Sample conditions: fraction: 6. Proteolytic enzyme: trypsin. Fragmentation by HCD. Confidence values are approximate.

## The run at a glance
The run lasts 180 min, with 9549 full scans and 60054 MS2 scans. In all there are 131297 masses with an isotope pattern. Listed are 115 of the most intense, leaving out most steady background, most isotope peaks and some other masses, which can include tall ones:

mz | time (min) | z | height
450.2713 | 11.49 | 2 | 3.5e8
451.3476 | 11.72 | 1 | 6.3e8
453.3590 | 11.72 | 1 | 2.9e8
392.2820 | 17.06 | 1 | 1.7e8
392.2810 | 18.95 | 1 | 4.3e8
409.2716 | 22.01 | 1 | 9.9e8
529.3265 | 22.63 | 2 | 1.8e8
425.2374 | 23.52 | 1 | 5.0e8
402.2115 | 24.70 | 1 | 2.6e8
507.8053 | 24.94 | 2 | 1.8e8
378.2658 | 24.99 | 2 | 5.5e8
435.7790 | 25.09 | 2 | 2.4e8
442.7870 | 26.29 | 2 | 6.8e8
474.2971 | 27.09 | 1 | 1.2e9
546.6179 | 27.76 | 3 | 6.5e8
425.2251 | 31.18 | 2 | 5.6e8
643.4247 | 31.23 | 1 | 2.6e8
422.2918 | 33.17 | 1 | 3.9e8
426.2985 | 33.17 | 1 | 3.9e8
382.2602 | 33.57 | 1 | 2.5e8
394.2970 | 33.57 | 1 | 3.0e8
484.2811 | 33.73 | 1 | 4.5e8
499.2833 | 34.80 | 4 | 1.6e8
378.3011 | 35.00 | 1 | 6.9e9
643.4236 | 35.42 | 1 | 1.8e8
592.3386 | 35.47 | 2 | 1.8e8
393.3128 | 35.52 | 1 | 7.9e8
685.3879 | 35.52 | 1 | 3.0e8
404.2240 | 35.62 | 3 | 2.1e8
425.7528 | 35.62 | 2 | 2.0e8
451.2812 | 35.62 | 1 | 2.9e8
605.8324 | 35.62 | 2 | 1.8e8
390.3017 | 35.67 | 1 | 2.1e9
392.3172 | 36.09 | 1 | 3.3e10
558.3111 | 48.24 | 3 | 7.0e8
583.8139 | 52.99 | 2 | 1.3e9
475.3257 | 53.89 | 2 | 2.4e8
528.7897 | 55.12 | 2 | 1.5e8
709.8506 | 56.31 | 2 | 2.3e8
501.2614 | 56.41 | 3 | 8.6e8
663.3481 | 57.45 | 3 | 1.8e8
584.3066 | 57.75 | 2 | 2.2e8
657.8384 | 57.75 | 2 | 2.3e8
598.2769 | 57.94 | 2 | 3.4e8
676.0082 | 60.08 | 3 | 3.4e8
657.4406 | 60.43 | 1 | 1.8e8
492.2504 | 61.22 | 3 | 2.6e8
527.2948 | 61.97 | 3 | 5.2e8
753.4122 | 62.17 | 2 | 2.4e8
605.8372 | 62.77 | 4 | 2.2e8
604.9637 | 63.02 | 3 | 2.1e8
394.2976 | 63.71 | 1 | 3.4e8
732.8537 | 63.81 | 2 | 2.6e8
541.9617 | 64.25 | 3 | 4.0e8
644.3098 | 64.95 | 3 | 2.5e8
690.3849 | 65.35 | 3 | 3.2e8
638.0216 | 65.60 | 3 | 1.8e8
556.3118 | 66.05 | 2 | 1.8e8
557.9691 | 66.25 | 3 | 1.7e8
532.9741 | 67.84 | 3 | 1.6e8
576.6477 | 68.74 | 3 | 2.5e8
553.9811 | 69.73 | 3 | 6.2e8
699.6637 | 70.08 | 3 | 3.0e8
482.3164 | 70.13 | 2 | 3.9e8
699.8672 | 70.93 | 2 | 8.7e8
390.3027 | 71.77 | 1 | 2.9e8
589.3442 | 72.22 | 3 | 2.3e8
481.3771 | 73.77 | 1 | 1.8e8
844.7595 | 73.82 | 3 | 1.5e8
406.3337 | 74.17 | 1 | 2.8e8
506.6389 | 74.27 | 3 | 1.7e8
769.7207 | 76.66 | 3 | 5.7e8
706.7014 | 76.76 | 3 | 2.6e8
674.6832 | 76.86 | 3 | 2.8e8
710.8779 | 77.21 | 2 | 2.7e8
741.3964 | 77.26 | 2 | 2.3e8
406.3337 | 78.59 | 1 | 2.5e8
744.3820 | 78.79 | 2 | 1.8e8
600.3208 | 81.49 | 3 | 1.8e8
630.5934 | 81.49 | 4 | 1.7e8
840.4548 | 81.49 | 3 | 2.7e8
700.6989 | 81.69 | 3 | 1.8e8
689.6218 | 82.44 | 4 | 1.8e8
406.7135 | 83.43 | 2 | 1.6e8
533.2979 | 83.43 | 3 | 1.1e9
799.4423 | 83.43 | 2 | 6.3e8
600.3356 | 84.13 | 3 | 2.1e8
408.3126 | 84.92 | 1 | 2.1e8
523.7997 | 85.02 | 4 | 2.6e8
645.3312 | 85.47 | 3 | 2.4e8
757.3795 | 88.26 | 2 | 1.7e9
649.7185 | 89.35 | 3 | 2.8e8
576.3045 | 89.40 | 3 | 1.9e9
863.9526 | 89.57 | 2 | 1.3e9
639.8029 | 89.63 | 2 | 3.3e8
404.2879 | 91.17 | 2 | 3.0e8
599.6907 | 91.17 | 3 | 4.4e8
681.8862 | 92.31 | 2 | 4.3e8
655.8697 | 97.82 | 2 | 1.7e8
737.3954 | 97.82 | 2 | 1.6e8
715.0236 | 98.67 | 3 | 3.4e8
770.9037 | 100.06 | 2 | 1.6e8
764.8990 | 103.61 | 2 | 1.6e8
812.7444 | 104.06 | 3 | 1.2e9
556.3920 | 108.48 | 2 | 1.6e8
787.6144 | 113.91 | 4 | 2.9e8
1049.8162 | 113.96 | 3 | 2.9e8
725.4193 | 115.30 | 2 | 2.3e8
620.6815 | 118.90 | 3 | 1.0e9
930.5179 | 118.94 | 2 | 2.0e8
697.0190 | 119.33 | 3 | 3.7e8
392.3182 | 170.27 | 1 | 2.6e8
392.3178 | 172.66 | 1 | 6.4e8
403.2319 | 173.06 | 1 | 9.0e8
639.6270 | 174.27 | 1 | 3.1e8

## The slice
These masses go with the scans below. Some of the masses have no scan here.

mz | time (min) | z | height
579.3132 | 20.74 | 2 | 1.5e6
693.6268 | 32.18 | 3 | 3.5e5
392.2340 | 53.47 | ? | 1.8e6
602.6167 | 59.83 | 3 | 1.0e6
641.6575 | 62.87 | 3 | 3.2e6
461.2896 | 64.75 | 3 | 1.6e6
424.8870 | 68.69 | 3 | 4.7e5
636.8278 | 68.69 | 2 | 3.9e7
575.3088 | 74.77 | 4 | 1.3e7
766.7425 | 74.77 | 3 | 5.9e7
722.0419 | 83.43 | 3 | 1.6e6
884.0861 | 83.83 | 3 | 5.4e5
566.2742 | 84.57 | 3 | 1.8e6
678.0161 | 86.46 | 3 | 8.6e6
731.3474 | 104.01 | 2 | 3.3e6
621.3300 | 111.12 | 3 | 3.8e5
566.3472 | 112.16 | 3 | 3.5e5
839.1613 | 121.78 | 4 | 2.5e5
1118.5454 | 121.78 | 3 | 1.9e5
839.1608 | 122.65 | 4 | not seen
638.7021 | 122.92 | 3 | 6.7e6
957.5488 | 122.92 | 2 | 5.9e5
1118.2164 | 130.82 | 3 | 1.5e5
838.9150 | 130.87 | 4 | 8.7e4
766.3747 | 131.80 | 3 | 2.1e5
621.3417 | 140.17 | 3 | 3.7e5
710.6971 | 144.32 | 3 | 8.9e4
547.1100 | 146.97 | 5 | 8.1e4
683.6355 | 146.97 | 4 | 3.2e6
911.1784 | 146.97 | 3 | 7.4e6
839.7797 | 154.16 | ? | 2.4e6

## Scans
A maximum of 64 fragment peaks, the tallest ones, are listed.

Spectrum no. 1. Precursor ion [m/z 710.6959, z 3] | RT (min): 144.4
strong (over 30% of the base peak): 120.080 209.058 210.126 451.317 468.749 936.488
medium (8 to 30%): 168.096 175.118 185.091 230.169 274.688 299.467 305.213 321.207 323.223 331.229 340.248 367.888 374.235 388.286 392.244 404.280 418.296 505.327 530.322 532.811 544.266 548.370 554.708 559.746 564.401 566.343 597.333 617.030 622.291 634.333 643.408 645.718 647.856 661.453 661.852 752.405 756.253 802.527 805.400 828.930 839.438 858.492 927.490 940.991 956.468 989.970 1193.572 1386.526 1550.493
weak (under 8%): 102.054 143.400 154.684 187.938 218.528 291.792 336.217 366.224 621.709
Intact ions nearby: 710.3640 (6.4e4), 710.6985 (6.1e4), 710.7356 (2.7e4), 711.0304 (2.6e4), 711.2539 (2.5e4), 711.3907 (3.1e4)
Peak annotations: no ion series assigned
Proposed peptide: no peptide assigned

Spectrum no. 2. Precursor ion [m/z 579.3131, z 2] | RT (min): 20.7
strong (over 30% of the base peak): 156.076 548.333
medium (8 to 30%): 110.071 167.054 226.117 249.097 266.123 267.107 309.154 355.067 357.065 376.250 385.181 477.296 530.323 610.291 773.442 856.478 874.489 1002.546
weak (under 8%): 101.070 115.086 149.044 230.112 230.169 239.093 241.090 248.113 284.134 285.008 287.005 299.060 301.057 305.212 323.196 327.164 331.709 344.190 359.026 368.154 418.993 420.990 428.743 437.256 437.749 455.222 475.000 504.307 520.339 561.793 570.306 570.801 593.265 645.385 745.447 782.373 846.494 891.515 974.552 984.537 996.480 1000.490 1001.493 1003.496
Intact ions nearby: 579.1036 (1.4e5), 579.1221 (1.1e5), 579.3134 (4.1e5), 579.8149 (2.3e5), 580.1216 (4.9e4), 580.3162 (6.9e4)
Peak annotations:
| m/z | ion |
|---|---|
| 156.076 | y1 +H |
| 284.134 | y2 +Q |
| 385.181 | y3 +T |
| 610.291 | y5 +PQ |
| 782.373 | y7 +TA |
| 376.250 | b1 +[+304.2071]-A |
| 477.296 | b2 +T |
| 548.333 | b3 +A |
| 645.385 | b4 +P |
| 773.442 | b5 +Q |
| 874.489 | b6 +T |
| 1002.546 | b7 +Q |
| 266.123 | y2-H2O |
| 267.107 | y2-NH3 |
| 368.154 | y3-NH3 |
| 593.265 | y5-NH3 |
| 530.323 | b3-H2O |
| 856.478 | b6-H2O |
| 984.537 | b7-H2O |
| 520.339 | a3 |
| 745.447 | a5 |
| 846.494 | a6 |
| 974.552 | a7 |
| 570.306 | p-H2O++ |
| 570.801 | p-NH3++ |
| 226.117 | int PQ |
| 230.112 | int QT |
| 309.154 | int PQT-H2O |
| 327.164 | int PQT |
| 455.222 | int PQTQ |
| 101.070 | immonium Q |
| 110.071 | immonium H |
| 305.212 | tag ion |
Proposed peptide: [+304.2071]-ATAPQTQH (prob. 99%)

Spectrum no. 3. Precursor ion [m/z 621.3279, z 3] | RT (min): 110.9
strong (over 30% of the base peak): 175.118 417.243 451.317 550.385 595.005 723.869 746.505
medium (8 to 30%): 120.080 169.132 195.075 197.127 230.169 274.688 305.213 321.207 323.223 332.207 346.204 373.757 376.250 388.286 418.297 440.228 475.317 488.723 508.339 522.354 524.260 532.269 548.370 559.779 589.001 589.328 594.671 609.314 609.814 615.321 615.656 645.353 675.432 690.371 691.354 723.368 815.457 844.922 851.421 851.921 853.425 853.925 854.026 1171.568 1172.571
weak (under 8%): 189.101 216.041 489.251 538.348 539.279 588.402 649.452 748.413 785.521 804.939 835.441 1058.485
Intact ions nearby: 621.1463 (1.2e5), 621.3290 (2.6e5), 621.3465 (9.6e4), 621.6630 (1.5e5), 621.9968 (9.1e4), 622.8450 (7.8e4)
Peak annotations:
| m/z | ion |
|---|---|
| 175.118 | y1 +R |
| 417.243 | y3 +IE |
| 532.269 | y4 +D |
| 645.353 | y5 +I |
| 815.457 | y7 +AV |
| 1058.485 | y8 +Y[+79.9663] |
| 1171.568 | y9 +L |
| 346.204 | b3++ +[+304.2071]-RTE |
| 524.260 | b5++ +LY[+79.9663] |
| 559.779 | b6++ +A |
| 609.314 | b7++ +V |
| 723.368 | b9++ +ID |
| 615.321 | p-H2O+++ |
| 615.656 | p-NH3+++ |
| 216.041 | immonium Y(ph) |
| 305.213 | tag ion |
| 723.869 | b9++ 13C |
| 1172.571 | y9 13C |
Proposed peptide: [+304.2071]-RTELY[+79.9663]AVIDIER (prob. 99%)

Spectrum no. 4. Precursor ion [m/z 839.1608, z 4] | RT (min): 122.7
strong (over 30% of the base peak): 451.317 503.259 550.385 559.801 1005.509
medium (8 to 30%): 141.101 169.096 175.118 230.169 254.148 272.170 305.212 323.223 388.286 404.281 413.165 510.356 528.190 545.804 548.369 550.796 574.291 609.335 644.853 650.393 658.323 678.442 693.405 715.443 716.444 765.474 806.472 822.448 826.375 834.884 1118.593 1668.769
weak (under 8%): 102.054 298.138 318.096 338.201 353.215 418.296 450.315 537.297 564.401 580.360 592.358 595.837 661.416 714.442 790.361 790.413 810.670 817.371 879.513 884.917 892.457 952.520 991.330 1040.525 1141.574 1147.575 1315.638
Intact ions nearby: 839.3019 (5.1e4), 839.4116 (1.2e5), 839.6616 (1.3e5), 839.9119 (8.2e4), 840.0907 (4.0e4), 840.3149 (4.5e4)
Peak annotations:
| m/z | ion |
|---|---|
| 451.317 | y1 +K[+304.2071] |
| 550.385 | y2 +V |
| 678.442 | y3 +Q |
| 765.474 | y4 +S |
| 1040.525 | y6 +C[+57.0215]N[+0.9840] |
| 1141.574 | y7 +T |
| 1668.769 | y12 |
| 834.884 | y12++ |
| 404.281 | b1 +[+304.2071]-V |
| 592.358 | b3 +ST |
| 693.405 | b4 +T |
| 822.448 | b5 +E |
| 1315.638 | b9 |
| 661.416 | y3-NH3 |
| 826.375 | y12-NH3++ |
| 1005.509 | b7-H3PO4 |
| 1118.593 | b8-H3PO4 |
| 298.138 | int PAE |
| 413.165 | int PAED |
| 528.190 | int PAEDD |
| 102.054 | immonium E |
| 305.212 | tag ion |
Proposed peptide: [+304.2071]-VSTTENS[+79.9663]LVALSVPAEDDTC[+57.0215]N[+0.9840]SQVK[+304.2071] (prob. 90%)

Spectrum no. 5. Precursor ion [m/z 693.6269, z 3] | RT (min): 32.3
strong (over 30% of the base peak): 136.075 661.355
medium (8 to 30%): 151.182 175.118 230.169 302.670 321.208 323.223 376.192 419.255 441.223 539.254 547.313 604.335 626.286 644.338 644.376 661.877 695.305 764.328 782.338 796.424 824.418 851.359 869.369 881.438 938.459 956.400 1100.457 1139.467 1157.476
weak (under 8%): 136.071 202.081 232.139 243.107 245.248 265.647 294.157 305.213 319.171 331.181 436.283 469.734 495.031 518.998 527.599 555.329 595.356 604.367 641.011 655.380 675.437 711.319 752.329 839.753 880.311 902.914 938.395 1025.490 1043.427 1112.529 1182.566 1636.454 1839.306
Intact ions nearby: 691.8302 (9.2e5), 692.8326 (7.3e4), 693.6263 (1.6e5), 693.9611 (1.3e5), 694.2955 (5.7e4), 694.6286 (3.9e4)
Peak annotations:
| m/z | ion |
|---|---|
| 175.118 | y1 +R |
| 232.139 | y2 +G |
| 319.171 | y3 +S |
| 376.192 | y4 +G |
| 539.254 | y5 +Y |
| 626.286 | y6 +S |
| 880.311 | y8 +SS[+79.9663] |
| 419.255 | b1 +[+304.2071]-N |
| 547.313 | b2 +Q |
| 604.335 | b3 +G |
| 661.355 | b4 +G |
| 824.418 | b5 +Y |
| 881.438 | b6 +G |
| 938.459 | b7 +G |
| 1025.490 | b8 +S |
| 1112.529 | b9 +S |
| 695.305 | y7-H3PO4 |
| 782.338 | y8-H3PO4 |
| 869.369 | y9-H3PO4 |
| 956.400 | y10-H3PO4 |
| 1043.427 | y11-H3PO4 |
| 1100.457 | y12-H3PO4 |
| 1157.476 | y13-H3PO4 |
| 796.424 | a5 |
| 202.081 | int GGS |
| 243.107 | int QGG |
| 136.075 | immonium Y |
| 305.213 | tag ion |
Proposed peptide: [+304.2071]-NQGGYGGSSSSS[+79.9663]SYGSGR (prob. 80%) or [+304.2071]-NQGGYGGSSSS[+79.9663]SSYGSGR (prob. 10%) or [+304.2071]-NQGGYGGSSSSSS[+79.9663]YGSGR (prob. 10%)

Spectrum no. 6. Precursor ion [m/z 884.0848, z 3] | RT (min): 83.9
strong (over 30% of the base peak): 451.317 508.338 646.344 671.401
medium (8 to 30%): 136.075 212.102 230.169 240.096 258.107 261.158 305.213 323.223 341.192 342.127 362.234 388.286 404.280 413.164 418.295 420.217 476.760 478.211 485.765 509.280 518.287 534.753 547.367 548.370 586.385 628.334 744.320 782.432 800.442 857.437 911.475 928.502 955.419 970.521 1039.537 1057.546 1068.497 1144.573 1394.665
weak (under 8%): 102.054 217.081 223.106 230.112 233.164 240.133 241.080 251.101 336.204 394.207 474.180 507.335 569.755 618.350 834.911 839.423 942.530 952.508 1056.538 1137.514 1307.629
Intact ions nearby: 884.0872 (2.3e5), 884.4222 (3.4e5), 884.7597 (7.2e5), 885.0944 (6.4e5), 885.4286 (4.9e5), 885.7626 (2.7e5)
Peak annotations:
| m/z | ion |
|---|---|
| 451.317 | y1 +K[+304.2071] |
| 508.338 | y2 +G |
| 671.401 | y3 +Y |
| 336.204 | y3++ |
| 800.442 | y4 +E |
| 928.502 | y5 +Q |
| 1057.546 | y6 +E |
| 1144.573 | y7 +S |
| 1307.629 | y8 +Y |
| 1394.665 | y9 +S |
| 362.234 | b1 +[+304.2071]-G |
| 744.320 | b4 +SS[+79.9663]Q |
| 955.419 | b6 +PN |
| 1068.497 | b7 +L |
| 782.432 | y4-H2O |
| 911.475 | y5-NH3 |
| 1039.537 | y6-H2O |
| 518.287 | b3-H3PO4 |
| 646.344 | b4-H3PO4 |
| 857.437 | b6-H3PO4 |
| 970.521 | b7-H3PO4 |
| 1137.514 | b8-H2O |
| 212.102 | int PN |
| 217.081 | int SE |
| 223.106 | int SY-CO |
| 230.112 | int EQ-CO |
| 240.096 | int EQ-H2O |
| 251.101 | int SY |
| 258.107 | int EQ |
| 474.180 | int SEQE |
| 102.054 | immonium E |
| 136.075 | immonium Y |
| 305.213 | tag ion |
Proposed peptide: [+304.2071]-GSS[+79.9663]QPNLSTSYSEQEYGK[+304.2071] (prob. 75%) or [+304.2071]-GS[+79.9663]SQPNLSTSYSEQEYGK[+304.2071] (prob. 25%)

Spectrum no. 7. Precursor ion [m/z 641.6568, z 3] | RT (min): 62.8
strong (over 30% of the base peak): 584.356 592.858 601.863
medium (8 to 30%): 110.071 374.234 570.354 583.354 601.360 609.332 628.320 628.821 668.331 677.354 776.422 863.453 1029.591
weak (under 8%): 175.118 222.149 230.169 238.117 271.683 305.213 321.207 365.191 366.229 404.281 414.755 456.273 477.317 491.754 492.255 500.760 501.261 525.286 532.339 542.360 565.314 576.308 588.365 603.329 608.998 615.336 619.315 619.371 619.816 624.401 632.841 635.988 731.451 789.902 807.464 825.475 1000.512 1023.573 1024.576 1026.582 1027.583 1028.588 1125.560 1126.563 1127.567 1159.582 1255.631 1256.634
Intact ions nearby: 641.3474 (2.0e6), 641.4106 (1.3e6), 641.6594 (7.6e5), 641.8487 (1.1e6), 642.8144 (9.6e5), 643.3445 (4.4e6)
Peak annotations:
| m/z | ion |
|---|---|
| 175.118 | y1 +R |
| 576.308 | y5 |
| 677.354 | y6 +T |
| 776.422 | y7 +V |
| 863.453 | y8 +S |
| 1000.512 | y9 +H |
| 500.760 | y9++ |
| 1255.631 | y12 +PSA |
| 628.320 | y12++ |
| 668.331 | b3 +[+304.2071]-S[+79.9663]PV |
| 491.754 | y9-H2O++ |
| 619.315 | y12-H2O++ |
| 570.354 | b3-H3PO4 |
| 825.475 | b6-H3PO4 |
| 525.286 | b8-H3PO4++ |
| 608.998 | p-H3PO4+++ |
| 635.988 | p-NH3+++ |
| 110.071 | immonium H |
| 305.213 | tag ion |
| 492.255 | y9-H2O++ 13C |
| 501.261 | y9++ 13C |
| 619.816 | y12-H2O++ 13C |
| 1256.634 | y12 13C |
Proposed peptide: [+304.2071]-S[+79.9663]PVPSAHSVTSINSR (prob. 98%)

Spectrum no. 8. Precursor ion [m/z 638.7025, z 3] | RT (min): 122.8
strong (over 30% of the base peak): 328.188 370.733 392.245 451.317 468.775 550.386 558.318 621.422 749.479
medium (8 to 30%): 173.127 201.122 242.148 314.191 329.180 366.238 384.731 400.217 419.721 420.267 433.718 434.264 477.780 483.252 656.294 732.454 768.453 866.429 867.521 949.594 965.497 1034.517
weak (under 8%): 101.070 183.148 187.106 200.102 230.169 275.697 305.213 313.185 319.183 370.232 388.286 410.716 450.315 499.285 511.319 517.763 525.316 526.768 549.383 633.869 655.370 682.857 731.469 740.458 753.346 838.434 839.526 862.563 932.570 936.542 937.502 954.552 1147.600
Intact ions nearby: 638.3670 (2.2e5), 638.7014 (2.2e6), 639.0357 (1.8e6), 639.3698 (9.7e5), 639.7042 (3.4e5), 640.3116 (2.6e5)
Peak annotations:
| m/z | ion |
|---|---|
| 451.317 | y1 +K[+304.2071] |
| 550.386 | y2 +V |
| 275.697 | y2++ |
| 621.422 | y3 +A |
| 749.479 | y4 +Q |
| 862.563 | y5 +L |
| 949.594 | y6 +S |
| 392.245 | b1 +[+304.2071]-S |
| 656.294 | b3 +PS[+79.9663] |
| 753.346 | b4 +P |
| 866.429 | b5 +L |
| 965.497 | b6 +V |
| 731.469 | y4-H2O |
| 732.454 | y4-NH3 |
| 932.570 | y6-NH3 |
| 558.318 | b3-H3PO4 |
| 655.370 | b4-H3PO4 |
| 768.453 | b5-H3PO4 |
| 867.521 | b6-H3PO4 |
| 954.552 | b7-H3PO4 |
| 1034.517 | b7-H2O |
| 1147.600 | b8-H2O |
| 838.434 | a5 |
| 937.502 | a6 |
| 173.127 | int SL-CO |
| 187.106 | int VS |
| 200.102 | int QA |
| 201.122 | int SL |
| 242.148 | int LQ |
| 313.185 | int LQA |
| 329.180 | int SLQ |
| 400.217 | int SLQA |
| 101.070 | immonium Q |
| 305.213 | tag ion |
Proposed peptide: [+304.2071]-SPS[+79.9663]PLVSLQAVK[+304.2071] (prob. 95%)

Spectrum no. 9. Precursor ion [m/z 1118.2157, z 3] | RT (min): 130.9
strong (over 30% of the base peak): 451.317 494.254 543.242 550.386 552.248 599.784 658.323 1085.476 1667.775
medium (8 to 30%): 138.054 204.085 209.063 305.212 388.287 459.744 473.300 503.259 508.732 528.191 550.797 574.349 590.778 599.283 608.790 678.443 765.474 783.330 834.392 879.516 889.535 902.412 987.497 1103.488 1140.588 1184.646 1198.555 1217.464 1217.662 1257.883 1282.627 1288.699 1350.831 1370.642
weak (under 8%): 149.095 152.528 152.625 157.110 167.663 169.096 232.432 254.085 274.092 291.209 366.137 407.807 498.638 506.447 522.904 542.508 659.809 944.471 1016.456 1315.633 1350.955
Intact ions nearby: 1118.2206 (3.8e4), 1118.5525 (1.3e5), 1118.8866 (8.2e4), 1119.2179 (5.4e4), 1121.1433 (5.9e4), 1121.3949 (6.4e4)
Against scan 4, this peptide measures about 0.99 Da lighter. Recurring here: that scan's b9, y1, y2, y3 and y4. Shifted by that mass, divided by the ion's charge: scan 4's y7 to 1140.588, y12 to 1667.775, y12++ to 834.392.
Peak annotations:
| m/z | ion |
|---|---|
| 451.317 | y1 +K[+304.2071] |
| 550.386 | y2 +V |
| 678.443 | y3 +Q |
| 765.474 | y4 +S |
| 879.516 | y5 +N |
| 1140.588 | y7 +TC[+57.0215] |
| 1370.642 | y9 +DD |
| 1667.775 | y12 +PAE |
| 834.392 | y12++ |
| 902.412 | b5 |
| 1016.456 | b6 +N |
| 1103.488 | b7 +S |
| 1315.633 | b9 +LV |
| 473.300 | b2-H3PO4 |
| 574.349 | b3-H3PO4 |
| 1085.476 | b7-H2O |
| 1198.555 | b8-H2O |
| 1217.662 | b9-H3PO4 |
| 1288.699 | b10-H3PO4 |
| 528.191 | int PAEDD |
| 305.212 | tag ion |
Proposed peptide: [+304.2071]-VS[+79.9663]TTENSLVALSVPAEDDTC[+57.0215]NSQVK[+304.2071] (prob. 70%) or [+304.2071]-VST[+79.9663]TENSLVALSVPAEDDTC[+57.0215]NSQVK[+304.2071] (prob. 20%) or [+304.2071]-VSTT[+79.9663]ENSLVALSVPAEDDTC[+57.0215]NSQVK[+304.2071] (prob. 10%)

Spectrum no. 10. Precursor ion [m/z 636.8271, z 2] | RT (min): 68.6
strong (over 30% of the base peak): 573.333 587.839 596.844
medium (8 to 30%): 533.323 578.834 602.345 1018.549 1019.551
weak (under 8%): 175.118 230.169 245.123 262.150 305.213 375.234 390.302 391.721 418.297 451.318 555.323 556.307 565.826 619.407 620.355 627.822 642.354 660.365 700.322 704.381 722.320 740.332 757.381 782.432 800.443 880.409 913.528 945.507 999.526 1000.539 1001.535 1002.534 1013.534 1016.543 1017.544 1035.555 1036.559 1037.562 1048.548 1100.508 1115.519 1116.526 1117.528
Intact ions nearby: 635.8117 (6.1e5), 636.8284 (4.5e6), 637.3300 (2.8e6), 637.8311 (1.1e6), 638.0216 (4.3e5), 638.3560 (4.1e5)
Peak annotations:
| m/z | ion |
|---|---|
| 175.118 | y1 +R |
| 262.150 | y2 +S |
| 375.234 | y3 +L |
| 573.333 | y5 +PT |
| 740.332 | y6 +S[+79.9663] |
| 418.297 | b1 +[+304.2071]-L |
| 533.323 | b2 +D |
| 700.322 | b3 +S[+79.9663] |
| 245.123 | y2-NH3 |
| 555.323 | y5-H2O |
| 556.307 | y5-NH3 |
| 642.354 | y6-H3PO4 |
| 722.320 | y6-H2O |
| 757.381 | y7-H3PO4 |
| 602.345 | b3-H3PO4 |
| 800.443 | b5-H3PO4 |
| 880.409 | b5-H2O |
| 913.528 | b6-H3PO4 |
| 390.302 | a1 |
| 587.839 | p-H3PO4++ |
| 627.822 | p-H2O++ |
| 305.213 | tag ion |
Proposed peptide: [+304.2071]-LDS[+79.9663]PTLSR (prob. 99%)

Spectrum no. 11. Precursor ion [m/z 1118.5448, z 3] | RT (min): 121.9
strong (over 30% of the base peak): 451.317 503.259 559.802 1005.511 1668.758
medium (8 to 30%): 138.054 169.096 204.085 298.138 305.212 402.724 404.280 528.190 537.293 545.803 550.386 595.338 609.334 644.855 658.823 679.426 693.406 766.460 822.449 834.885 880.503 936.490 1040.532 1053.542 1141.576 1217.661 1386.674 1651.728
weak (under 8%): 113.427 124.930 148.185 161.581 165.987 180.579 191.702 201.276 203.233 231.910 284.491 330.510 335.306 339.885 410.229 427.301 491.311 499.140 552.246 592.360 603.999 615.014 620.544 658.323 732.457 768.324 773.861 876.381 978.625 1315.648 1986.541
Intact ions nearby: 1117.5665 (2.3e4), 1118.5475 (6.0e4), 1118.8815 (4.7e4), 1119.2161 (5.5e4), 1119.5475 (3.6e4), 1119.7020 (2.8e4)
Same neutral mass as scan 4, at another charge. A modification may sit on another residue here, which would move the fragments between the two sites. Recurring here: scan 4's b5, b9, y1, y2, y6, y7, y12 and y12++.
Peak annotations:
| m/z | ion |
|---|---|
| 451.317 | y1 +K[+304.2071] |
| 550.386 | y2 +V |
| 679.426 | y3 +Q[+0.9840] |
| 766.460 | y4 +S |
| 880.503 | y5 +N |
| 1040.532 | y6 +C[+57.0215] |
| 1141.576 | y7 +T |
| 1668.758 | y12 |
| 834.885 | y12++ |
| 404.280 | b1 +[+304.2071]-V |
| 491.311 | b2 +S |
| 592.360 | b3 +T |
| 693.406 | b4 +T |
| 822.449 | b5 +E |
| 936.490 | b6 +N |
| 1315.648 | b9 +S[+79.9663]LV |
| 1386.674 | b10 +A |
| 1651.728 | y12-NH3 |
| 1005.511 | b7-H3PO4 |
| 1217.661 | b9-H3PO4 |
| 169.096 | int PA |
| 298.138 | int PAE |
| 528.190 | int PAEDD |
| 305.212 | tag ion |
Proposed peptide: [+304.2071]-VSTTENS[+79.9663]LVALSVPAEDDTC[+57.0215]NSQ[+0.9840]VK[+304.2071] (prob. 90%)

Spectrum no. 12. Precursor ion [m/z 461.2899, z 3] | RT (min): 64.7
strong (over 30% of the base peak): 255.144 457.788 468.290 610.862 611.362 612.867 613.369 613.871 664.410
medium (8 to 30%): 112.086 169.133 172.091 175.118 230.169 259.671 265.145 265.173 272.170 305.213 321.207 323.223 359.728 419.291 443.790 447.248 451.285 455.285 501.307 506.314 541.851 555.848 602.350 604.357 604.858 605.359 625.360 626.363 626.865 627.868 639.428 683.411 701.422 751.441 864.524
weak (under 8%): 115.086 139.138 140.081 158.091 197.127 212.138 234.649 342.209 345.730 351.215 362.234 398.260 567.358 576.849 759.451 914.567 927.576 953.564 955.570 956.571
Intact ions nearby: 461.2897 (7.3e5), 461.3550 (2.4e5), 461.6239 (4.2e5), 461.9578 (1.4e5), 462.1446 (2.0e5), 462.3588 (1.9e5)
Peak annotations:
| m/z | ion |
|---|---|
| 175.118 | y1 +R |
| 272.170 | y2 +P |
| 468.290 | y4 +PV |
| 234.649 | y4++ |
| 567.358 | y5 +V |
| 664.410 | y6 +P |
| 751.441 | y7 +S |
| 864.524 | y8 +L |
| 362.234 | b1 +[+304.2071]-G |
| 259.671 | b2++ +R |
| 359.728 | b4++ +LS |
| 914.567 | b6 +PV |
| 457.788 | b6++ |
| 506.314 | b7++ +P |
| 555.848 | b8++ +V |
| 158.091 | y1-NH3 |
| 255.144 | y2-NH3 |
| 501.307 | b2-NH3 |
| 701.422 | b4-NH3 |
| 351.215 | b4-NH3++ |
| 455.285 | p-H2O+++ |
| 112.086 | immonium R-NH3 |
| 305.213 | tag ion |
Proposed peptide: [+304.2071]-GRLSPVPVPR (prob. 99%)

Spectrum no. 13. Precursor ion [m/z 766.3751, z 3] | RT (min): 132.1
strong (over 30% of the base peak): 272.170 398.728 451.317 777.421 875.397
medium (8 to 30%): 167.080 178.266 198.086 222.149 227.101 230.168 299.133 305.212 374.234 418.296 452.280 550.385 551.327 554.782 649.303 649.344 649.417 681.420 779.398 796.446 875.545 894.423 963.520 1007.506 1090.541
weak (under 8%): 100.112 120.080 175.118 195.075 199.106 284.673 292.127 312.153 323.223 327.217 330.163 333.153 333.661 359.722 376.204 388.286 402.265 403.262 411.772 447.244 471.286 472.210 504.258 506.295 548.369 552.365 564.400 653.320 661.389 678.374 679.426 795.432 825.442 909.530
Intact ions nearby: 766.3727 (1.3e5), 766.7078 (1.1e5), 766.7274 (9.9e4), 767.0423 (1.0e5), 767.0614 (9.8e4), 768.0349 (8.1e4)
Peak annotations:
| m/z | ion |
|---|---|
| 175.118 | y1 +R |
| 272.170 | y2 +P |
| 649.303 | y5 +PLS[+79.9663] |
| 875.397 | y7 +PE |
| 472.210 | b1 +[+304.2071]-S[+79.9663] |
| 779.398 | b4 +PPI |
| 894.423 | b5 +D |
| 1007.506 | b6 +L |
| 551.327 | y5-H3PO4 |
| 777.421 | y7-H3PO4 |
| 963.520 | y9-H3PO4 |
| 471.286 | b2-H3PO4 |
| 681.420 | b4-H3PO4 |
| 796.446 | b5-H3PO4 |
| 909.530 | b6-H3PO4 |
| 1090.541 | b7-H2O |
| 199.106 | int PE-CO |
| 227.101 | int PE |
| 312.153 | int DLT-H2O |
| 330.163 | int DLT |
| 305.212 | tag ion |
Proposed peptide: [+304.2071]-S[+79.9663]PPIDLTQSVPEPLS[+79.9663]PR (prob. 99%)

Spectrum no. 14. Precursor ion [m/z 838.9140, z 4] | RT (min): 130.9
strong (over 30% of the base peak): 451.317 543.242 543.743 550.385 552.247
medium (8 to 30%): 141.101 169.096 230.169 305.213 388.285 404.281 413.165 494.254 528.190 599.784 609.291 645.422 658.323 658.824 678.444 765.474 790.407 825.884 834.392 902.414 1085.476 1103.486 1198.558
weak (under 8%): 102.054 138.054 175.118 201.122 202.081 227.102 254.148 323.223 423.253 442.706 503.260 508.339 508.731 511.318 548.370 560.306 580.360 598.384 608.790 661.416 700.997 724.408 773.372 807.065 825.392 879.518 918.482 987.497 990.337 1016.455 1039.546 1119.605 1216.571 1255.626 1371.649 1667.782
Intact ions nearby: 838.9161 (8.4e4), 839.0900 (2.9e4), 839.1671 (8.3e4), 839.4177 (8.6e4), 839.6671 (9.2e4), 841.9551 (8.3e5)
Compared with scan 11, the neutral mass is about 0.99 Da lighter. The peaks in common include scan 11's b1, y1 and y2. Shifted by that mass: that scan's y3 to 678.444, y4 to 765.474, y5 to 879.518, y6 to 1039.546, y12 to 1667.782.
Peak annotations:
| m/z | ion |
|---|---|
| 451.317 | y1 +K[+304.2071] |
| 550.385 | y2 +V |
| 678.444 | y3 +Q |
| 765.474 | y4 +S |
| 879.518 | y5 +N |
| 1039.546 | y6 +C[+57.0215] |
| 1255.626 | y8 +DT |
| 1667.782 | y12 |
| 834.392 | y12++ |
| 404.281 | b1 +[+304.2071]-V |
| 773.372 | b4 +S[+79.9663]TT |
| 902.414 | b5 +E |
| 1016.455 | b6 +N |
| 1103.486 | b7 +S |
| 1216.571 | b8 +L |
| 661.416 | y3-NH3 |
| 825.392 | y12-H2O++ |
| 825.884 | y12-NH3++ |
| 918.482 | b6-H3PO4 |
| 1085.476 | b7-H2O |
| 1198.558 | b8-H2O |
| 141.101 | int PA-CO |
| 169.096 | int PA |
| 201.122 | int SL |
| 202.081 | int NS |
| 413.165 | int PAED |
| 528.190 | int PAEDD |
| 102.054 | immonium E |
| 305.213 | tag ion |
Proposed peptide: [+304.2071]-VS[+79.9663]TTENSLVALSVPAEDDTC[+57.0215]NSQVK[+304.2071] (prob. 55%) or [+304.2071]-VST[+79.9663]TENSLVALSVPAEDDTC[+57.0215]NSQVK[+304.2071] (prob. 30%) or [+304.2071]-VSTT[+79.9663]ENSLVALSVPAEDDTC[+57.0215]NSQVK[+304.2071] (prob. 10%)

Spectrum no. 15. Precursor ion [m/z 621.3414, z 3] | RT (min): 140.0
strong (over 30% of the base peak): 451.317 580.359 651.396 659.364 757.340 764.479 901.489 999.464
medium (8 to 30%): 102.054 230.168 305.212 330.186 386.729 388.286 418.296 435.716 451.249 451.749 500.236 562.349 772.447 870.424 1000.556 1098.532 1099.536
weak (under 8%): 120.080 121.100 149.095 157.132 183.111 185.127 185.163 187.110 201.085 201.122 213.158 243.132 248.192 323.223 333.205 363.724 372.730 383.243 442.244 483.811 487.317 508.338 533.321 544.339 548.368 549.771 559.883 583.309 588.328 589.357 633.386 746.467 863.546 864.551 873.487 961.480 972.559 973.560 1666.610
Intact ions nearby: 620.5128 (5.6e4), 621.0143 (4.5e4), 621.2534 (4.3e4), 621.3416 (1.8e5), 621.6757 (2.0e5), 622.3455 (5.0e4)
Peak annotations:
| m/z | ion |
|---|---|
| 451.317 | y1 +K[+304.2071] |
| 580.359 | y2 +E |
| 651.396 | y3 +A |
| 764.479 | y4 +L |
| 863.546 | y5 +V |
| 418.296 | b1 +[+304.2071]-I |
| 757.340 | b4 +S[+79.9663]GD |
| 870.424 | b5 +L |
| 999.464 | b6 +E |
| 1098.532 | b7 +V |
| 562.349 | y2-H2O |
| 633.386 | y3-H2O |
| 746.467 | y4-H2O |
| 487.317 | b2-H3PO4 |
| 544.339 | b3-H3PO4 |
| 659.364 | b4-H3PO4 |
| 772.447 | b5-H3PO4 |
| 901.489 | b6-H3PO4 |
| 1000.556 | b7-H3PO4 |
| 157.132 | int LA-CO |
| 185.127 | int LA |
| 185.163 | int VL-CO |
| 201.085 | int AE |
| 213.158 | int VL |
| 243.132 | int LE |
| 102.054 | immonium E |
| 305.212 | tag ion |
Proposed peptide: [+304.2071]-IS[+79.9663]GDLEVLAEK[+304.2071] (prob. 98%)

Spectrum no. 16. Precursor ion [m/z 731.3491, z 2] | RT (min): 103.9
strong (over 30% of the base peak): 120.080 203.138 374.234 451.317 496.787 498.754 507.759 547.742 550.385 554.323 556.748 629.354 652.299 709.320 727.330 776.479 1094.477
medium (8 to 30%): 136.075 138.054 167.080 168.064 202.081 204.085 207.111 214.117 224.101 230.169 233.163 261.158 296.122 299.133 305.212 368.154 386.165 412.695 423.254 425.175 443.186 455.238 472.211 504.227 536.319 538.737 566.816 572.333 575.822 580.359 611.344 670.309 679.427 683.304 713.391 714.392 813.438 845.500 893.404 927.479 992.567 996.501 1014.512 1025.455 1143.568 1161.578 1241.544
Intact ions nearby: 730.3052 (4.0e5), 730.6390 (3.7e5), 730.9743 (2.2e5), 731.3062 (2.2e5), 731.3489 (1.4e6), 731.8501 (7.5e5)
Peak annotations:
| m/z | ion |
|---|---|
| 203.138 | y2 +LA |
| 472.211 | b1 +[+304.2071]-S[+79.9663] |
| 670.309 | b3 +PT |
| 727.330 | b4 +G |
| 1025.455 | b7 +PSN |
| 572.333 | b3-H3PO4 |
| 652.299 | b3-H2O |
| 629.354 | b4-H3PO4 |
| 709.320 | b4-H2O |
| 813.438 | b6-H3PO4 |
| 893.404 | b6-H2O |
| 927.479 | b7-H3PO4 |
| 1014.512 | b8-H3PO4 |
| 1094.477 | b8-H2O |
| 1161.578 | b9-H3PO4 |
| 1241.544 | b9-H2O |
| 299.133 | int PSN |
| 386.165 | int PSNS |
| 120.080 | immonium F |
| 305.212 | tag ion |
Proposed peptide: [+304.2071]-S[+79.9663]PTGPSNSFLA (prob. 99%)

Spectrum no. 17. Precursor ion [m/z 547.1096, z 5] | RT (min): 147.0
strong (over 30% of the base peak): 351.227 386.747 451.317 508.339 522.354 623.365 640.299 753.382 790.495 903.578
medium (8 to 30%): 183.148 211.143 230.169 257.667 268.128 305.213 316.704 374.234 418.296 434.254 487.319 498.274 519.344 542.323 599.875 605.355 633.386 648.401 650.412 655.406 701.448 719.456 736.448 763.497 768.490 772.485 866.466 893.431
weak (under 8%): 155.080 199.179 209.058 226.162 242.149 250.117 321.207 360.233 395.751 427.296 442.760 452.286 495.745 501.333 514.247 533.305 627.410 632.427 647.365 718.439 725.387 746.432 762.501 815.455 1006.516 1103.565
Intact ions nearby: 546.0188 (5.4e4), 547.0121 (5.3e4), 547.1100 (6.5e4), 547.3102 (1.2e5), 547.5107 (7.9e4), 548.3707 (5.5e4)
Peak annotations:
| m/z | ion |
|---|---|
| 451.317 | y1 +K[+304.2071] |
| 226.162 | y1++ |
| 522.354 | y2 +A |
| 650.412 | y3 +Q |
| 763.497 | y4 +L |
| 487.319 | y6++ +PL |
| 599.875 | y9++ +PGA |
| 648.401 | y10++ +P |
| 640.299 | b3 +[+304.2071]-S[+79.9663]PA |
| 753.382 | b4 +L |
| 866.466 | b5 +L |
| 633.386 | y3-NH3 |
| 542.323 | b3-H3PO4 |
| 655.406 | b4-H3PO4 |
| 768.490 | b5-H3PO4 |
| 725.387 | a4 |
| 452.286 | int PLLQ |
| 514.247 | int PSTVE |
| 533.305 | int PPGAPL |
| 305.213 | tag ion |
Proposed peptide: [+304.2071]-S[+79.9663]PALLPSTVEGPPGAPLLQAK[+304.2071] (prob. 98%)

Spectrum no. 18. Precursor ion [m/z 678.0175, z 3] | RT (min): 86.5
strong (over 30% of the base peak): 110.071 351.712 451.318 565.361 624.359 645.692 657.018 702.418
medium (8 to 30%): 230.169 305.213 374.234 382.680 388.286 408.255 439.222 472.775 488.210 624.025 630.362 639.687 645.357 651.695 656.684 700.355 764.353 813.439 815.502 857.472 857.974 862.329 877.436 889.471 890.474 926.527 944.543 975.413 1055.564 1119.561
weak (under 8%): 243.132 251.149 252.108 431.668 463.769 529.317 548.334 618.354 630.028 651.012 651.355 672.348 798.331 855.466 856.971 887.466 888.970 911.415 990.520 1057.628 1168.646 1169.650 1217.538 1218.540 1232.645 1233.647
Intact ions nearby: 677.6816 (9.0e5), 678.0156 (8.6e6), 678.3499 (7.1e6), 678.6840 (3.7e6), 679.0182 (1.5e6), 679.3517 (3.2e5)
Peak annotations:
| m/z | ion |
|---|---|
| 451.318 | y1 +K[+304.2071] |
| 565.361 | y2 +N |
| 702.418 | y3 +H |
| 351.712 | y3++ |
| 815.502 | y4 +L |
| 408.255 | y4++ |
| 944.543 | y5 +E |
| 472.775 | y5++ |
| 1057.628 | y6 +I |
| 529.317 | y6++ |
| 862.329 | b4 |
| 975.413 | b5 +L |
| 1217.538 | b7 +IE |
| 548.334 | y2-NH3 |
| 926.527 | y5-H2O |
| 463.769 | y5-H2O++ |
| 764.353 | b4-H3PO4 |
| 798.331 | b4-CH4SO |
| 877.436 | b5-H3PO4 |
| 911.415 | b5-CH4SO |
| 990.520 | b6-H3PO4 |
| 1119.561 | b7-H3PO4 |
| 1232.645 | b8-H3PO4 |
| 645.357 | p-H3PO4+++ |
| 656.684 | p-CH4SO+++ |
| 243.132 | int IE |
| 251.149 | int LH |
| 252.108 | int HN |
| 110.071 | immonium H |
| 305.213 | tag ion |
| 1218.540 | b7 13C |
| 1233.647 | b8-H3PO4 13C |
Proposed peptide: [+304.2071]-S[+79.9663]M[+15.9949]ENLIELHNK[+304.2071] (prob. 99%)

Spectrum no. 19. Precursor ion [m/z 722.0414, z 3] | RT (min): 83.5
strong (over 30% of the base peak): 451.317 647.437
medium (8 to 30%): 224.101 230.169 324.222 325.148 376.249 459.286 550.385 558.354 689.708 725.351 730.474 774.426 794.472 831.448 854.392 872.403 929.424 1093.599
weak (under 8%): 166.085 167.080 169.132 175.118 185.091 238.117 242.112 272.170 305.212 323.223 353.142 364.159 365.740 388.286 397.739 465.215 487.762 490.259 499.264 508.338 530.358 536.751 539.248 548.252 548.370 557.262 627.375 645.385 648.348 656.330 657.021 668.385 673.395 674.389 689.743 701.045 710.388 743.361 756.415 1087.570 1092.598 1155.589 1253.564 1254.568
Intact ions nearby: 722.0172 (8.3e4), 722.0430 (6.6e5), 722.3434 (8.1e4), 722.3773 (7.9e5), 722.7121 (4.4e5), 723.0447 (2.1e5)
Peak annotations:
| m/z | ion |
|---|---|
| 451.317 | y1 +K[+304.2071] |
| 550.385 | y2 +V |
| 647.437 | y3 +P |
| 324.222 | y3++ |
| 794.472 | y4 +M[+15.9949] |
| 397.739 | y4++ |
| 376.249 | b1 +[+304.2071]-A |
| 557.262 | b2 +T[+79.9663] |
| 656.330 | b3 +V |
| 743.361 | b4 +S |
| 872.403 | b5 +E |
| 929.424 | b6 +G |
| 730.474 | y4-CH4SO |
| 365.740 | y4-CH4SO++ |
| 459.286 | b2-H3PO4 |
| 539.248 | b2-H2O |
| 558.354 | b3-H3PO4 |
| 645.385 | b4-H3PO4 |
| 725.351 | b4-H2O |
| 774.426 | b5-H3PO4 |
| 854.392 | b5-H2O |
| 831.448 | b6-H3PO4 |
| 1253.564 | b10-H2O |
| 167.080 | int PS-H2O |
| 185.091 | int PS |
| 224.101 | int GPS-H2O |
| 242.112 | int GPS |
| 305.212 | tag ion |
| 1254.568 | b10-H2O 13C |
Proposed peptide: [+304.2071]-AT[+79.9663]VSEGPSASVM[+15.9949]PVK[+304.2071] (prob. 99%)

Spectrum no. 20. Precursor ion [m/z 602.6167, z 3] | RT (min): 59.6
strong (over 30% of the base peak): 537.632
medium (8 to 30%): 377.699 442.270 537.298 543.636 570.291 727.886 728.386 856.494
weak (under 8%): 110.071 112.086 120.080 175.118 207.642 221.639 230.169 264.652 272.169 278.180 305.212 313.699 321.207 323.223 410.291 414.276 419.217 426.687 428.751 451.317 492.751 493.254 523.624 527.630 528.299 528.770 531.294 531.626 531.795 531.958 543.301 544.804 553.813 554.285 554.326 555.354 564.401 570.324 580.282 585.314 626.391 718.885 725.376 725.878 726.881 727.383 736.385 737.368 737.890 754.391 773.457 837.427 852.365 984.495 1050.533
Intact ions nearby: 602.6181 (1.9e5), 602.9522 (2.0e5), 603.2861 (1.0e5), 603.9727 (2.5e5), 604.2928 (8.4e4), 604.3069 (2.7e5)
Peak annotations:
| m/z | ion |
|---|---|
| 175.118 | y1 +R |
| 852.365 | y6 |
| 426.687 | y6++ |
| 442.270 | b1 +[+304.2071]-H |
| 221.639 | b1++ |
| 555.354 | b2 +I |
| 278.180 | b2++ |
| 626.391 | b3 +A |
| 313.699 | b3++ |
| 773.457 | b4 +F |
| 528.299 | y4-H3PO4 |
| 264.652 | y4-H3PO4++ |
| 754.391 | y6-H3PO4 |
| 377.699 | y6-H3PO4++ |
| 856.494 | b5-H3PO4 |
| 428.751 | b5-H3PO4++ |
| 414.276 | a1 |
| 110.071 | immonium H |
| 112.086 | immonium R-NH3 |
| 120.080 | immonium F |
| 305.212 | tag ion |
Proposed peptide: [+304.2071]-HIAFT[+79.9663]PES[+79.9663]QRR (prob. 99%)

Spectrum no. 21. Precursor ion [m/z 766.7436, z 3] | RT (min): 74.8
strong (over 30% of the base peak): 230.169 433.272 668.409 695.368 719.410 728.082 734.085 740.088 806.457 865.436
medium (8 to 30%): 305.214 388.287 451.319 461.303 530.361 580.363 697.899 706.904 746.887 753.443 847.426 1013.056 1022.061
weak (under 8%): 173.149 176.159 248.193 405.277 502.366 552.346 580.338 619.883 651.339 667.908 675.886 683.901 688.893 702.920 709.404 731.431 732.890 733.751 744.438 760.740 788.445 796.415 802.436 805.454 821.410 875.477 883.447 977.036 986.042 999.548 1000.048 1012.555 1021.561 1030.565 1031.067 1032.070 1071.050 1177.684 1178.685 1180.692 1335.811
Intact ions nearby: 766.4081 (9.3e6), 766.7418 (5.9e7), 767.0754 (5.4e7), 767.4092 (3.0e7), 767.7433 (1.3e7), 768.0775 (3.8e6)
Peak annotations:
| m/z | ion |
|---|---|
| 451.319 | y1 +K[+304.2071] |
| 580.363 | y2 +E |
| 709.404 | y3 +E |
| 806.457 | y4 +P |
| 619.883 | y5++ +K[+304.2071] |
| 1335.811 | y6 +P |
| 668.409 | y6++ |
| 802.436 | y8++ +TS[+79.9663] |
| 433.272 | b1 +[+304.2071]-Q |
| 580.338 | b2 +F |
| 695.368 | b3 +D |
| 796.415 | b4 +T |
| 746.887 | b7++ +S[+79.9663]PK[+304.2071] |
| 788.445 | y4-H2O |
| 702.920 | y7-H3PO4++ |
| 753.443 | y8-H3PO4++ |
| 865.436 | b5-H3PO4 |
| 697.899 | b7-H3PO4++ |
| 405.277 | a1 |
| 552.346 | a2 |
| 734.085 | p-H3PO4+++ |
| 760.740 | p-H2O+++ |
| 502.366 | int PK[+304.2071]-CO |
| 530.361 | int PK[+304.2071] |
| 305.214 | tag ion |
Proposed peptide: [+304.2071]-QFDTS[+79.9663]PK[+304.2071]PEEK[+304.2071] (prob. 99%)

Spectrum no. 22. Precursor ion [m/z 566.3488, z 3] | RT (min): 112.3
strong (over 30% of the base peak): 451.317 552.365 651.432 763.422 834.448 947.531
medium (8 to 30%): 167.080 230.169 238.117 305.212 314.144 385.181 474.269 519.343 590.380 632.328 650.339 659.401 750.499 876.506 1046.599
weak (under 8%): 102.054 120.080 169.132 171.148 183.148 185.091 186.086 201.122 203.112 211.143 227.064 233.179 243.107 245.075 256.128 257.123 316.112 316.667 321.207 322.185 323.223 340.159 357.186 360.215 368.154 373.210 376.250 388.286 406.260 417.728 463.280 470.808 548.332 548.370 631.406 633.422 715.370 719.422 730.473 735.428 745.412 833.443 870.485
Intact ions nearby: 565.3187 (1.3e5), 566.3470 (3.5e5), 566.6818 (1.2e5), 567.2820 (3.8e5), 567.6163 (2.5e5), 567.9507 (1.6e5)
Peak annotations:
| m/z | ion |
|---|---|
| 451.317 | y1 +K[+304.2071] |
| 552.365 | y2 +T |
| 651.432 | y3 +V |
| 750.499 | y4 +V |
| 406.260 | b1 +[+304.2071]-T |
| 519.343 | b2 +I |
| 590.380 | b3 +A |
| 719.422 | b4 +E |
| 834.448 | b5 +D |
| 947.531 | b6 +L |
| 1046.599 | b7 +V |
| 633.422 | y3-H2O |
| 201.122 | int VT |
| 227.064 | int ED-H2O |
| 245.075 | int ED |
| 316.112 | int AED |
| 102.054 | immonium E |
| 305.212 | tag ion |
Proposed peptide: [+304.2071]-TIAEDLVVTK[+304.2071] (prob. 99%)

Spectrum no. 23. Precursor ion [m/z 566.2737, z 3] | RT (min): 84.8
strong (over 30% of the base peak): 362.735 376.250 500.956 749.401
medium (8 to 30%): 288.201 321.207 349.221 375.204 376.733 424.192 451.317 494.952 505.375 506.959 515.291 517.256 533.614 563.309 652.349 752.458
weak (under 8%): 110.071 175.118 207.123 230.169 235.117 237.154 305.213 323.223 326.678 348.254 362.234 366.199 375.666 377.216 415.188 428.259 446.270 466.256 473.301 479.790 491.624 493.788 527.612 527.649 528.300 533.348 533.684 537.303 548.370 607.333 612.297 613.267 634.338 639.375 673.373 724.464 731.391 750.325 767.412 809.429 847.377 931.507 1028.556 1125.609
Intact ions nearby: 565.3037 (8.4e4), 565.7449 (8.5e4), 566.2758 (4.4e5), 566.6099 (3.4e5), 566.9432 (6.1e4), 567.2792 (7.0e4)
Peak annotations:
| m/z | ion |
|---|---|
| 175.118 | y1 +R |
| 288.201 | y2 +L |
| 613.267 | y5 +SAS[+79.9663] |
| 750.325 | y6 +H |
| 375.666 | y6++ |
| 847.377 | y7 +P |
| 424.192 | y7++ |
| 376.250 | b1 +[+304.2071]-A |
| 473.301 | b2 +P |
| 428.259 | y4-H3PO4 |
| 515.291 | y5-H3PO4 |
| 652.349 | y6-H3PO4 |
| 326.678 | y6-H3PO4++ |
| 749.401 | y7-H3PO4 |
| 375.204 | y7-H3PO4++ |
| 415.188 | y7-H2O++ |
| 612.297 | y11-H3PO4++ |
| 639.375 | b4-H3PO4 |
| 752.458 | b5-H3PO4 |
| 493.788 | b7-H3PO4++ |
| 537.303 | b8-H3PO4++ |
| 348.254 | a1 |
| 533.614 | p-H3PO4+++ |
| 207.123 | int PH-CO |
| 235.117 | int PH |
| 110.071 | immonium H |
| 305.213 | tag ion |
Proposed peptide: [+304.2071]-APPS[+79.9663]LPHSAS[+79.9663]LR (prob. 85%) or [+304.2071]-APPS[+79.9663]LPHS[+79.9663]ASLR (prob. 15%)

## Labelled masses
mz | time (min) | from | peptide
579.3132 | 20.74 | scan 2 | [+304.2071]-ATAPQTQH
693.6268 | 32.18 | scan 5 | [+304.2071]-NQGGYGGSSSSS[+79.9663]SYGSGR (site uncertain)
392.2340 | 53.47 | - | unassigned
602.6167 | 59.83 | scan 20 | [+304.2071]-HIAFT[+79.9663]PES[+79.9663]QRR
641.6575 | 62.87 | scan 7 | [+304.2071]-S[+79.9663]PVPSAHSVTSINSR
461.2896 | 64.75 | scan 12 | [+304.2071]-GRLSPVPVPR
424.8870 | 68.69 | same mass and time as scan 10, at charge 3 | [+304.2071]-LDS[+79.9663]PTLSR
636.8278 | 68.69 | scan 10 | [+304.2071]-LDS[+79.9663]PTLSR
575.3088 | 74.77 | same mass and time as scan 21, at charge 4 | [+304.2071]-QFDTS[+79.9663]PK[+304.2071]PEEK[+304.2071]
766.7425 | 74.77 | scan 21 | [+304.2071]-QFDTS[+79.9663]PK[+304.2071]PEEK[+304.2071]
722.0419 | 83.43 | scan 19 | [+304.2071]-AT[+79.9663]VSEGPSASVM[+15.9949]PVK[+304.2071]
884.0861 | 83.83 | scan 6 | [+304.2071]-GSS[+79.9663]QPNLSTSYSEQEYGK[+304.2071] (site uncertain)
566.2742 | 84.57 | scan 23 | [+304.2071]-APPS[+79.9663]LPHSAS[+79.9663]LR (site uncertain)
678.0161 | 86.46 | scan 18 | [+304.2071]-S[+79.9663]M[+15.9949]ENLIELHNK[+304.2071]
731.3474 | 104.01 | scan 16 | [+304.2071]-S[+79.9663]PTGPSNSFLA
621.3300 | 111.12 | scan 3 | [+304.2071]-RTELY[+79.9663]AVIDIER
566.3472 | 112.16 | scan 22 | [+304.2071]-TIAEDLVVTK[+304.2071]
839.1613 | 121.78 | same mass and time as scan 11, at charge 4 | [+304.2071]-VSTTENS[+79.9663]LVALSVPAEDDTC[+57.0215]NSQ[+0.9840]VK[+304.2071]
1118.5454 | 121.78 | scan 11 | [+304.2071]-VSTTENS[+79.9663]LVALSVPAEDDTC[+57.0215]NSQ[+0.9840]VK[+304.2071]
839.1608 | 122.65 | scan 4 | [+304.2071]-VSTTENS[+79.9663]LVALSVPAEDDTC[+57.0215]N[+0.9840]SQVK[+304.2071]
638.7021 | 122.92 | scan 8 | [+304.2071]-SPS[+79.9663]PLVSLQAVK[+304.2071]
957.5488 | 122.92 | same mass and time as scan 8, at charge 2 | [+304.2071]-SPS[+79.9663]PLVSLQAVK[+304.2071]
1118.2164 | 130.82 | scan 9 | [+304.2071]-VS[+79.9663]TTENSLVALSVPAEDDTC[+57.0215]NSQVK[+304.2071] (site uncertain)
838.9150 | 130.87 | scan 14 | [+304.2071]-VS[+79.9663]TTENSLVALSVPAEDDTC[+57.0215]NSQVK[+304.2071] (site uncertain)
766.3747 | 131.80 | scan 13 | [+304.2071]-S[+79.9663]PPIDLTQSVPEPLS[+79.9663]PR
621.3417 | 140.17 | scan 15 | [+304.2071]-IS[+79.9663]GDLEVLAEK[+304.2071]
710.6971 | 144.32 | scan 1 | unassigned
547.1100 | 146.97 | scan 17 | [+304.2071]-S[+79.9663]PALLPSTVEGPPGAPLLQAK[+304.2071]
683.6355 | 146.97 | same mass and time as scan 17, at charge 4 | [+304.2071]-S[+79.9663]PALLPSTVEGPPGAPLLQAK[+304.2071]
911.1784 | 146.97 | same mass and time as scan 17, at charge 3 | [+304.2071]-S[+79.9663]PALLPSTVEGPPGAPLLQAK[+304.2071]
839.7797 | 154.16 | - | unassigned